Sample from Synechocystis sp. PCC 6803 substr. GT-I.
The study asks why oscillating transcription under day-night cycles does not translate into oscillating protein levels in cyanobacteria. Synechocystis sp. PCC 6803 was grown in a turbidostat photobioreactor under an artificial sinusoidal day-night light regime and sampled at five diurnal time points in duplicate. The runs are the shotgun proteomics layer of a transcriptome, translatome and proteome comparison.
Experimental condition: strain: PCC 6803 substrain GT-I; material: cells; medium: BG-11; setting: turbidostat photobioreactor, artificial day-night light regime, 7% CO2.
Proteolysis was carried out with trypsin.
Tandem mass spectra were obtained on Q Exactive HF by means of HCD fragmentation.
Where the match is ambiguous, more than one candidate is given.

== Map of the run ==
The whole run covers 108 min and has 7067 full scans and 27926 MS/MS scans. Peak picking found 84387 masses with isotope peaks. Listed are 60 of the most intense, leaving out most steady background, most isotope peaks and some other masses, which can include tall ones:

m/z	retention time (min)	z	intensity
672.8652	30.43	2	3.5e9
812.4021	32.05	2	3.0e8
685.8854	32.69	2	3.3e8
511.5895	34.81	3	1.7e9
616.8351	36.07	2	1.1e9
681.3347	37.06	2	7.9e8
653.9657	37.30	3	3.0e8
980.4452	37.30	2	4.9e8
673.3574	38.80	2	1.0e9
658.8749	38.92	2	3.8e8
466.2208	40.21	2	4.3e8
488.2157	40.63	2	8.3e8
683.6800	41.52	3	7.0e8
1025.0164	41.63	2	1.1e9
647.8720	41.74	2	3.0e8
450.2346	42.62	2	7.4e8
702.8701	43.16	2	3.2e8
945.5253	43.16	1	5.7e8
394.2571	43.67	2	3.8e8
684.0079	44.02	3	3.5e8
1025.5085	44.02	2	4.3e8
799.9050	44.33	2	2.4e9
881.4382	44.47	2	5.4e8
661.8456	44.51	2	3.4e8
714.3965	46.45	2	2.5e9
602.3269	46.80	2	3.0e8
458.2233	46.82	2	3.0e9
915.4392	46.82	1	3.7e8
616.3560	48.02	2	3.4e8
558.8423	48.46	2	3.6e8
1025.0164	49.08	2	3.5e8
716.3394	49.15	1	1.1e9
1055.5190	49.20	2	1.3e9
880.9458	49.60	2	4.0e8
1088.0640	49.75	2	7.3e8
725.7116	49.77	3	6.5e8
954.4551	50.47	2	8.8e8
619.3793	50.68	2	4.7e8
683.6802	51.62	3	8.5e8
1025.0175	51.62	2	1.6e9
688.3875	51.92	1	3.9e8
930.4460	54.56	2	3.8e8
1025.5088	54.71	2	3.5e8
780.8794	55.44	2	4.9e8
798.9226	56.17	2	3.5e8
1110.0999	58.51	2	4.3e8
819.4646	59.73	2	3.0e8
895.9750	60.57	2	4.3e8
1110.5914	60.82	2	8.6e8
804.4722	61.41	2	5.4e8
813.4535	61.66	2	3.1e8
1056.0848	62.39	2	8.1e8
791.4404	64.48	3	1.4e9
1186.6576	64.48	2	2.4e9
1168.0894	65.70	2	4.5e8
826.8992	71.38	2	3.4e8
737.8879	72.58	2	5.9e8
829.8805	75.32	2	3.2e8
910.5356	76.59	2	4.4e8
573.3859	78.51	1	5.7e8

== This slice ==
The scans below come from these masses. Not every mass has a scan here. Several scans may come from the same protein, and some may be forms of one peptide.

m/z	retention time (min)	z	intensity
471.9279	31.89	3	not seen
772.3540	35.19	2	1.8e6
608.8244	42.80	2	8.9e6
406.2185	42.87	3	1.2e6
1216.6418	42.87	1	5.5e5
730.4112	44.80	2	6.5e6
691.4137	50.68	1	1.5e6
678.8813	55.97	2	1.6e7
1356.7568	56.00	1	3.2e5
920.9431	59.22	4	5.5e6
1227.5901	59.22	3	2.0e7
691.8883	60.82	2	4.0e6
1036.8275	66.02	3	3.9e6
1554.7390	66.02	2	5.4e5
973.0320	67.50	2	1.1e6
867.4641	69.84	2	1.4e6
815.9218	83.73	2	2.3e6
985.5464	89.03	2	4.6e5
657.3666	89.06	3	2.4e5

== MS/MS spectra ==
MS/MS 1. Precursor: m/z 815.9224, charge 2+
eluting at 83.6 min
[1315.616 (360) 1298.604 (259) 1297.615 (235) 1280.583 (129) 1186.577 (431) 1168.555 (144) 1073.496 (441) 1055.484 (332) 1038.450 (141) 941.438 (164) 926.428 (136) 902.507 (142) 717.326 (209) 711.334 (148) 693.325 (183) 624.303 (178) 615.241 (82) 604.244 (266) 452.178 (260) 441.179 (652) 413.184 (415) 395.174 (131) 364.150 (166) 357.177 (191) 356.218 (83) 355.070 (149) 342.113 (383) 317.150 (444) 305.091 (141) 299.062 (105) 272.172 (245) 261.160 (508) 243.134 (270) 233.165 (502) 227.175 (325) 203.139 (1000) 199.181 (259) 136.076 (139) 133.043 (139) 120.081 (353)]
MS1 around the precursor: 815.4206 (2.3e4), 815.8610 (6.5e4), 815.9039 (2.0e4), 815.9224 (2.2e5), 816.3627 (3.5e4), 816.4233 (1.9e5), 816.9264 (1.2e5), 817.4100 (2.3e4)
Matched peaks:
120.081: F immonium
199.181: internal-LL-CO
203.139: y2
227.175: internal-LL
233.165: a2
243.134: internal-LE
261.160: b2
356.218: internal-LEL
357.177: internal-NLE
364.150: internal-FTD
624.303: b5
693.325: b6-H2O
711.334: b6
902.507: y8-H2O
941.438: b8-H2O
1055.484: b9-H2O
1073.496: b9
1186.577: b10
1297.615: b11-H2O
1298.604: b11-NH3
1315.616: b11
Possible identities:
* IFTDFSFTNLELLA	0.99

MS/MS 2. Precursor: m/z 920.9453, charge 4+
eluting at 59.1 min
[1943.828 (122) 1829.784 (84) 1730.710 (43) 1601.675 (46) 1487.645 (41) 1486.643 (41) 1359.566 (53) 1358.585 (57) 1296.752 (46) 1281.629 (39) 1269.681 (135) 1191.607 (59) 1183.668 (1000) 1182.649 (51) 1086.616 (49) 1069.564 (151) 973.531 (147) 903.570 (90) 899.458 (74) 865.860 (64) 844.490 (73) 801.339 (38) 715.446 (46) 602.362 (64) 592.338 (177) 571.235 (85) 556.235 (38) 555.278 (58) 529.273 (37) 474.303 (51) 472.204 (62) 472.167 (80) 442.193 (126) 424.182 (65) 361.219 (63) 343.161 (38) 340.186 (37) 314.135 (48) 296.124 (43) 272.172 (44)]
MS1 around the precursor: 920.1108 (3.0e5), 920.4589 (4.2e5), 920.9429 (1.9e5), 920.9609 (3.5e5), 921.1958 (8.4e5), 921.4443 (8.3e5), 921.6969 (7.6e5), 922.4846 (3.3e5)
Matched peaks:
296.124: internal-PES-H2O
314.135: internal-PES
340.186: internal-PIE
343.161: b3
361.219: y3
442.193: internal-PESQ
472.204: b4
474.303: y4
555.278: internal-PESQI
592.338: y10^2+
602.362: y5
715.446: y6
801.339: b14^2+
844.490: y7
865.860: b15^2+
973.531: y8
1086.616: y9
1183.668: y10
1296.752: y11
1358.585: b12
1486.643: b13
1487.645: b13 isotope
1601.675: b14
1730.710: b15
1829.784: b16
1943.828: b17
Possible identities:
* DLNELEAAHSDYQDEVNPESQIPIEELQLSVR	0.99

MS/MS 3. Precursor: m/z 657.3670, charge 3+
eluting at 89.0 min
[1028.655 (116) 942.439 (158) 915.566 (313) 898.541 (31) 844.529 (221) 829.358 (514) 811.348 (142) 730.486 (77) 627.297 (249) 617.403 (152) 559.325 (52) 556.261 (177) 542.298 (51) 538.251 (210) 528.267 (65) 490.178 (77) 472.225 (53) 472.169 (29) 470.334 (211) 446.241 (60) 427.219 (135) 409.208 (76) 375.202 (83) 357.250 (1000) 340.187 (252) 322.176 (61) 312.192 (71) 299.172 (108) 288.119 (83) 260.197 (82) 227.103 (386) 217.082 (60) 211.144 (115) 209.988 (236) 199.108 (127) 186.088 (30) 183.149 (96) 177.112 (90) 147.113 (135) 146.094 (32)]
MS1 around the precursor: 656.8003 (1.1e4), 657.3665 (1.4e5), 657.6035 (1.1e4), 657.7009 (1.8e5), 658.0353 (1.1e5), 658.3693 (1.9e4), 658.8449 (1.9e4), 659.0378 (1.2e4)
Matched peaks:
147.113: y1
183.149: internal-IP-CO
186.088: internal-AN
199.108: a2
211.144: internal-IP
217.082: internal-SE
227.103: b2
260.197: y2
288.119: internal-SEA
299.172: internal-IAN
312.192: a3
322.176: b3-H2O
340.187: b3
357.250: y3
375.202: internal-NLF
409.208: b4-H2O
427.219: b4
446.241: internal-ANLF
470.334: y4
528.267: a5
538.251: b5-H2O
556.261: b5
617.403: y5
627.297: b6
730.486: y6
811.348: b8-H2O
829.358: b8
844.529: y7
898.541: y8-NH3
915.566: y8
942.439: b9
1028.655: y9
Possible identities:
* [Delta:H(2)C(2)]-EALSEASDIIANLFIPLK	0.90

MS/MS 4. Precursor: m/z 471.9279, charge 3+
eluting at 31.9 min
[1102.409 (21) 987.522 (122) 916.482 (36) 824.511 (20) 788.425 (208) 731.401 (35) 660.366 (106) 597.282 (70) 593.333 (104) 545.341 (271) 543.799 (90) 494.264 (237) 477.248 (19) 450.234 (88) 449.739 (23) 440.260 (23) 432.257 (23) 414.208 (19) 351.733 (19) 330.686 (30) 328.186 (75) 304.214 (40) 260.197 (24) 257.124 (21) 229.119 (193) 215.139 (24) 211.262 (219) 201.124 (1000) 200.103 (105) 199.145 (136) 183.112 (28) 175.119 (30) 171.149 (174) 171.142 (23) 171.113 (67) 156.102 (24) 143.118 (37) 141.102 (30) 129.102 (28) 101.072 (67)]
Matched peaks:
101.072: Q immonium
129.102: y1-H2O
143.118: internal-VA-CO
171.113: internal-VA
171.149: internal-VV-CO
199.145: internal-VV
200.103: internal-AQ
201.124: a2
229.119: b2
257.124: internal-AQG
328.186: b3
330.686: y5^2+
432.257: y3
449.739: y8-H2O^2+
450.234: y8-NH3^2+
494.264: y9^2+
543.799: y10^2+
545.341: y4
593.333: y11^2+
660.366: y5
731.401: y6
788.425: y7
916.482: y8
987.522: y9
Possible identities:
* DIVVAQGAN[Deamidated]LREK	0.99

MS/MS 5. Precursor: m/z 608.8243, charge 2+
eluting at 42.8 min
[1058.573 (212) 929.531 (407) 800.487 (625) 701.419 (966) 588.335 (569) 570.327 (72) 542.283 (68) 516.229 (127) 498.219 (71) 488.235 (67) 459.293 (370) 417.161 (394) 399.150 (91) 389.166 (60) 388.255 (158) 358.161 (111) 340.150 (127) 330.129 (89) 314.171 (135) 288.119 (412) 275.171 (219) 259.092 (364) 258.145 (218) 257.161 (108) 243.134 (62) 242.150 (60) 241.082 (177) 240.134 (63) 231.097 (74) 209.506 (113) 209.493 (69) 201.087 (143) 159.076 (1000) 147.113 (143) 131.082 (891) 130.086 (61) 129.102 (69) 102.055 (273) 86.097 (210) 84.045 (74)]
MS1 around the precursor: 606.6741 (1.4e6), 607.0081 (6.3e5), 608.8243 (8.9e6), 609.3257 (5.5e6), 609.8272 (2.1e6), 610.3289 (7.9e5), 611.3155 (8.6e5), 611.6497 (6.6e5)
Matched peaks:
84.045: E-H2O immonium
86.097: L/I immonium
102.055: E immonium
129.102: y1-H2O
130.086: y1-NH3
131.082: a2
147.113: y1
159.076: b2
201.087: internal-AE
231.097: internal-EE-CO
241.082: internal-EE-H2O
242.150: internal-LQ
243.134: internal-IE
257.161: y2-H2O
258.145: y2-NH3
259.092: internal-EE
275.171: y2
288.119: b3
314.171: internal-IEA
330.129: internal-AEE
340.150: internal-EEV-H2O
358.161: internal-EEV
388.255: y3
389.166: a4
399.150: b4-H2O
417.161: b4
459.293: y4
488.235: a5
498.219: b5-H2O
516.229: b5
570.327: y5-H2O
588.335: y5
701.419: y6
800.487: y7
929.531: y8
1058.573: y9
Possible identities:
* SAEEVIEALQK	0.99

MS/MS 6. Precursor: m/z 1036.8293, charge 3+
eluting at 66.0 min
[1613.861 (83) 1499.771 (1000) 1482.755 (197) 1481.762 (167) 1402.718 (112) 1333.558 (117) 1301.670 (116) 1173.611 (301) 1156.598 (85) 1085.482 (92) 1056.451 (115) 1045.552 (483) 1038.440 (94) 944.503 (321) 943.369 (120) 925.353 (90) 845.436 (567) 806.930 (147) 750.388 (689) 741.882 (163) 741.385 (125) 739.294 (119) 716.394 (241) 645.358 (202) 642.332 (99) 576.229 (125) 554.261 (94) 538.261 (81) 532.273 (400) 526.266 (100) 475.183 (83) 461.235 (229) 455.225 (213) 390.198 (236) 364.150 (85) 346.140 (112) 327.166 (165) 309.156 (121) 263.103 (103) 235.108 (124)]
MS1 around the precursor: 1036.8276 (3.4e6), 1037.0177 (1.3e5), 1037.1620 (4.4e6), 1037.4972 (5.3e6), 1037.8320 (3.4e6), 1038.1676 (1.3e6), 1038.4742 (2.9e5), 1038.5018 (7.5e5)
Matched peaks:
235.108: a2
263.103: b2
309.156: internal-PTQ-H2O
327.166: internal-PTQ
346.140: b3-H2O
364.150: b3
390.198: y4
455.225: internal-PTQQ
461.235: y5
475.183: b4-H2O
532.273: y6
576.229: b5-H2O
642.332: y13-H2O^2+
645.358: y7
716.394: y8
739.294: b6-H2O
741.385: y15-H2O^2+
741.882: y15-NH3^2+
750.388: y15^2+
806.930: y16^2+
845.436: y9
925.353: b8-H2O
943.369: b8
944.503: y10
1038.440: b9-H2O
1045.552: y11
1056.451: b9
1173.611: y12
1301.670: y13
1333.558: b12
1402.718: y14
1481.762: y15-H2O
1482.755: y15-NH3
1499.771: y15
Possible identities:
* DFTETYGELGGYYLPTQQTVEAIAAGGEK	0.99

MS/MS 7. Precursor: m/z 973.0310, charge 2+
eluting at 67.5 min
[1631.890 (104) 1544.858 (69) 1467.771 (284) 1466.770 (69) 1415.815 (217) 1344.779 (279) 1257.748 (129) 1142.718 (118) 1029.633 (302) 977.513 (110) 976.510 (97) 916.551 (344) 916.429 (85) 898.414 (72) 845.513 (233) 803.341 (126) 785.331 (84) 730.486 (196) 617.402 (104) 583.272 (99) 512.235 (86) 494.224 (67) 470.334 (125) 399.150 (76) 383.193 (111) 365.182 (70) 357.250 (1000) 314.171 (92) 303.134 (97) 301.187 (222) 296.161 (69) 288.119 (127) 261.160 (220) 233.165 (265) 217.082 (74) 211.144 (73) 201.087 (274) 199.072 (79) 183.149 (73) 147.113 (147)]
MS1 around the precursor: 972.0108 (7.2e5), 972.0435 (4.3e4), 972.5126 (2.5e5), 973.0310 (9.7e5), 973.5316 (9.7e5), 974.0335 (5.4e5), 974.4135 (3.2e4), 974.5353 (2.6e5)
Relative to scan 3, the neutral mass is about 25.03 Da lighter. The peaks in common include that scan's y1, y3, y4, y5 and y6.
Matched peaks:
147.113: y1
183.149: internal-IP-CO
199.072: internal-SE-H2O
201.087: b2
211.144: internal-IP
217.082: internal-SE
233.165: internal-LF-CO
261.160: internal-LF
288.119: internal-SEA
296.161: b3-H2O
314.171: b3
357.250: y3
383.193: b4-H2O
470.334: y4
512.235: b5-H2O
583.272: b6-H2O
617.402: y5
730.486: y6
785.331: b8-H2O
803.341: b8
845.513: y7
898.414: b9-H2O
916.429: b9
916.551: y8
1029.633: y9
1142.718: y10
1257.748: y11
1344.779: y12
1415.815: y13
1544.858: y14
1631.890: y15
Possible identities:
* EALSEASDIIAN[Deamidated]LFIPLK	0.99

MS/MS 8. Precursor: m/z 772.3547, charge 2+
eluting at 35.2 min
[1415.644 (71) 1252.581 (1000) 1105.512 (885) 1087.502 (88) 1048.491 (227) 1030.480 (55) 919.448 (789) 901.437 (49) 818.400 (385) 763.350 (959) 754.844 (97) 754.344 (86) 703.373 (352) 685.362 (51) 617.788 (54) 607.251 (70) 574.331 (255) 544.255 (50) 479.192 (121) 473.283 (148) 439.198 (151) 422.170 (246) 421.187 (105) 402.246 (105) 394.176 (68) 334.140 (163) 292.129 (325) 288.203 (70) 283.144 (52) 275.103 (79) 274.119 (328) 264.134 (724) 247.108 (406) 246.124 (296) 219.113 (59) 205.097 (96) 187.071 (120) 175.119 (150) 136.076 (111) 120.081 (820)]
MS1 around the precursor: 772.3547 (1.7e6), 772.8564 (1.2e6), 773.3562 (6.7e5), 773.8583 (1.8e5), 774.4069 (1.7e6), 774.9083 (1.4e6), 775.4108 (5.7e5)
Matched peaks:
120.081: F immonium
136.076: Y immonium
175.119: y1
187.071: internal-GE
205.097: internal-FG
264.134: a2
274.119: b2-H2O
275.103: b2-NH3
288.203: y2
292.129: b2
334.140: internal-FGE
402.246: y3
421.187: b3-H2O
422.170: b3-NH3
439.198: b3
473.283: y4
479.192: b4-NH3
544.255: y10-H2O^2+
574.331: y5
607.251: b5-H2O
617.788: y11-H2O^2+
685.362: y6-H2O
703.373: y6
763.350: precursor-H2O^2+
818.400: y7
901.437: y8-H2O
919.448: y8
1030.480: y9-H2O
1048.491: y9
1087.502: y10-H2O
1105.512: y10
1252.581: y11
1415.644: y12
Possible identities:
* QYFGETDETANLR	0.99

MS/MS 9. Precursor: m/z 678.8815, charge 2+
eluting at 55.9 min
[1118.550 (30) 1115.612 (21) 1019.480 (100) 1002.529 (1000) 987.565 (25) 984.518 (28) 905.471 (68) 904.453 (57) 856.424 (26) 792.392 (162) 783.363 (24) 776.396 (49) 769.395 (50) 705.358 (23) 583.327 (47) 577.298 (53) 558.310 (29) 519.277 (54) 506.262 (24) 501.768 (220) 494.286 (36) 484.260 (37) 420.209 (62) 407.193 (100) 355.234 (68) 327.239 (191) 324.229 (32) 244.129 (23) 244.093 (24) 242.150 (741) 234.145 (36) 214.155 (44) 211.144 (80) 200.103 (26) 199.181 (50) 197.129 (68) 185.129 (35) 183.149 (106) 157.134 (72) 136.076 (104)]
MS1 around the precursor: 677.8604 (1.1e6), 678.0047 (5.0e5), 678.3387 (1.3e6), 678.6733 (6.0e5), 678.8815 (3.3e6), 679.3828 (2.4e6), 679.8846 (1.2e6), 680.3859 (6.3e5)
Matched peaks:
183.149: internal-IP-CO
211.144: internal-IP
214.155: a3
234.145: y2
242.150: b3
324.229: internal-LIP
327.239: a4
355.234: b4
420.209: y4
484.260: internal-PILC[Carbamidomethyl]
501.768: y9^2+
519.277: y5
558.310: y10^2+
583.327: internal-PILC[Carbamidomethyl]V
792.392: y7
905.471: y8
984.518: y9-H2O
1002.529: y9
1115.612: y10
Possible identities:
* AGLIPILC[Carbamidomethyl]VGESK	0.99

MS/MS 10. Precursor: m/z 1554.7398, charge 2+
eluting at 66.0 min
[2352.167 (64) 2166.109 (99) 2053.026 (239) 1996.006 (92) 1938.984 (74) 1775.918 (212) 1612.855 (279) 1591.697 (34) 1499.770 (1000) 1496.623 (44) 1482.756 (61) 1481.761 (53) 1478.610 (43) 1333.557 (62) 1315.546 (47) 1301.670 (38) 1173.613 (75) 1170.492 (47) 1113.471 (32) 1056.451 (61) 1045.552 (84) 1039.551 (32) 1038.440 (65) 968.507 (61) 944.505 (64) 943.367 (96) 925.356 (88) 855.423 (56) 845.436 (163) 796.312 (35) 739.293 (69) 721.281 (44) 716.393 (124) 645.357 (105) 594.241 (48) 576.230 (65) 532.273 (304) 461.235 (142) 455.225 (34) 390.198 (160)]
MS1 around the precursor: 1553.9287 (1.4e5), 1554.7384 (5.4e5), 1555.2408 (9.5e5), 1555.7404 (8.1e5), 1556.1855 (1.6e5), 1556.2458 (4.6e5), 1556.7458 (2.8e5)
Same neutral mass as scan 6, at another charge and at about the same time. Shared peaks include scan 6's y7, y8, y9, y10, y11, y12, y13 and y15.
Matched peaks:
390.198: y4
455.225: internal-PTQQ
461.235: y5
532.273: y6
576.230: b5-H2O
594.241: b5
645.357: y7
716.393: y8
739.293: b6-H2O
796.312: b7-H2O
845.436: y9
925.356: b8-H2O
943.367: b8
944.505: y10
1038.440: b9-H2O
1045.552: y11
1056.451: b9
1113.471: b10
1170.492: b11
1173.613: y12
1301.670: y13
1315.546: b12-H2O
1333.557: b12
1478.610: b13-H2O
1481.761: y15-H2O
1482.756: y15-NH3
1496.623: b13
1499.770: y15
1591.697: b14-H2O
1612.855: y16
1775.918: y17
1938.984: y18
1996.006: y19
2053.026: y20
2166.109: y21
2352.167: y23
Possible identities:
* DFTETYGELGGYYLPTQQTVEAIAAGGEK	0.99

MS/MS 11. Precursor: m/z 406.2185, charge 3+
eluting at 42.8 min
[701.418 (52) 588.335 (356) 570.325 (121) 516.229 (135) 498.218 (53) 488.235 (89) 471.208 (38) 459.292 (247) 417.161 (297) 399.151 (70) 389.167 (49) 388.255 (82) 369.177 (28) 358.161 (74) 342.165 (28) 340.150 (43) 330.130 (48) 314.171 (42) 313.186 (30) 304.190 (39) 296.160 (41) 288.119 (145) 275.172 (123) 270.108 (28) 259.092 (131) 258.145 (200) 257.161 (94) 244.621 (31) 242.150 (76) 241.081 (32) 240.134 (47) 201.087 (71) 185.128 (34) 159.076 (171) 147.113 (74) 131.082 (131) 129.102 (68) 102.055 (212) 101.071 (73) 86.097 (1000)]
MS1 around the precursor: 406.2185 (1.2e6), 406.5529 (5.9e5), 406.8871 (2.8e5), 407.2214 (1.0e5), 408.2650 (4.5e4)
Same neutral mass as scan 5, at another charge and at about the same time. The peaks in common include that scan's b4, b5, y1, y2, y3, y4, y5 and y6.
Matched peaks:
86.097: L/I immonium
101.071: Q immonium
102.055: E immonium
129.102: y1-H2O
131.082: a2
147.113: y1
159.076: b2
185.128: internal-AL
201.087: internal-AE
241.081: internal-EE-H2O
242.150: internal-LQ
257.161: y2-H2O
258.145: y2-NH3
259.092: internal-EE
270.108: b3-H2O
275.172: y2
288.119: b3
296.160: internal-IEA-H2O
313.186: internal-ALQ
314.171: internal-IEA
330.130: internal-AEE
340.150: internal-EEV-H2O
358.161: internal-EEV
388.255: y3
389.167: a4
399.151: b4-H2O
417.161: b4
459.292: y4
488.235: a5
498.218: b5-H2O
516.229: b5
570.325: y5-H2O
588.335: y5
701.418: y6
Possible identities:
* SAEEVIEALQK	0.99

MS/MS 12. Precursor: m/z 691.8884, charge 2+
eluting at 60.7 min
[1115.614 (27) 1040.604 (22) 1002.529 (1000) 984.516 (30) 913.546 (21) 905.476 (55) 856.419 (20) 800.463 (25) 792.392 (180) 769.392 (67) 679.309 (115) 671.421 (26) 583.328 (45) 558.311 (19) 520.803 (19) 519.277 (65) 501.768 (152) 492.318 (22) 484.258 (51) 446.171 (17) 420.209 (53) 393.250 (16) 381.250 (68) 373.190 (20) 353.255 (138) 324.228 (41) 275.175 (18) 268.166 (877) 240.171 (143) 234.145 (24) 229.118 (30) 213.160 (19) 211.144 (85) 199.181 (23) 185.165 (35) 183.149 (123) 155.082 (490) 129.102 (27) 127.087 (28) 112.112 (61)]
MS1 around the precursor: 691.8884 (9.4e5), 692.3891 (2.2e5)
Compared with scan 9, this peptide measures about 26.01 Da heavier. Shared peaks include scan 9's y4, y5, y7, y8, y9, y9^2+, y10 and y10^2+. Shifted by that mass: scan 9's b3 to 268.166, b4 to 381.250.
Matched peaks:
127.087: a2
129.102: y1-H2O
155.082: b2
183.149: internal-IP-CO
211.144: internal-IP
234.145: y2
240.171: a3
268.166: b3
324.228: internal-LIP
353.255: a4
373.190: internal-LC[Carbamidomethyl]V
381.250: b4
420.209: y4
446.171: internal-C[Carbamidomethyl]VGE
484.258: internal-PILC[Carbamidomethyl]
501.768: y9^2+
519.277: y5
558.311: y10^2+
583.328: internal-PILC[Carbamidomethyl]V
679.309: y6
792.392: y7
905.476: y8
984.516: y9-H2O
1002.529: y9
1115.614: y10
Possible identities:
* [Delta:H(2)C(2)]-AGLIPILC[Carbamidomethyl]VGESK	0.85

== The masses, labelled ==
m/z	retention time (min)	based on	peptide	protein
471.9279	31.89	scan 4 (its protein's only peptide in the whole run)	DIVVAQGAN[Deamidated]LREK	Hydrogenase component (P74283) (rests on one peptide)
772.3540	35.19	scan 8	QYFGETDETANLR	tpiA
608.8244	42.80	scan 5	SAEEVIEALQK	rpoA
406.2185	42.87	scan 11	SAEEVIEALQK	rpoA
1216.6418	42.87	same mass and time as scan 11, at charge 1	SAEEVIEALQK	rpoA
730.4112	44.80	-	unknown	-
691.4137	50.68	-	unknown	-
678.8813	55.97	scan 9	AGLIPILC[Carbamidomethyl]VGESK	tpiA
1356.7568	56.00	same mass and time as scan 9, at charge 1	AGLIPILC[Carbamidomethyl]VGESK	tpiA
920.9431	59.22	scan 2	DLNELEAAHSDYQDEVNPESQIPIEELQLSVR	rpoA
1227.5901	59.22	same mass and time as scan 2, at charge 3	DLNELEAAHSDYQDEVNPESQIPIEELQLSVR	rpoA
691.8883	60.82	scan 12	[Delta:H(2)C(2)]-AGLIPILC[Carbamidomethyl]VGESK	tpiA
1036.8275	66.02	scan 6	DFTETYGELGGYYLPTQQTVEAIAAGGEK	Slr1900 protein (P73328)
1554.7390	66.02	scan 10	DFTETYGELGGYYLPTQQTVEAIAAGGEK	Slr1900 protein (P73328)
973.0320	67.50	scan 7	EALSEASDIIAN[Deamidated]LFIPLK	rpoA
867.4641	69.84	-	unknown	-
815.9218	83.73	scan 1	IFTDFSFTNLELLA	Slr1900 protein (P73328)
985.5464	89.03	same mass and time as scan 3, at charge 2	[Delta:H(2)C(2)]-EALSEASDIIANLFIPLK	rpoA
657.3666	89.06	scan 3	[Delta:H(2)C(2)]-EALSEASDIIANLFIPLK	rpoA

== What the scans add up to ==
- Scans 1, 6 and 10: 2 peptides of Slr1900 protein (slr1900, P73328). These scans cover residues 205-247 of its 247 residues.
- Scans 2, 3, 5, 7 and 11: 3 peptides of DNA-directed RNA polymerase subunit alpha (rpoA, P73297). These scans cover residues 208-257 and 291-301 of its 314 residues.
- Scans 8, 9 and 12: 2 peptides of Triosephosphate isomerase (tpiA, Q59994). These scans cover residues 101-113 and 120-132 of its 242 residues.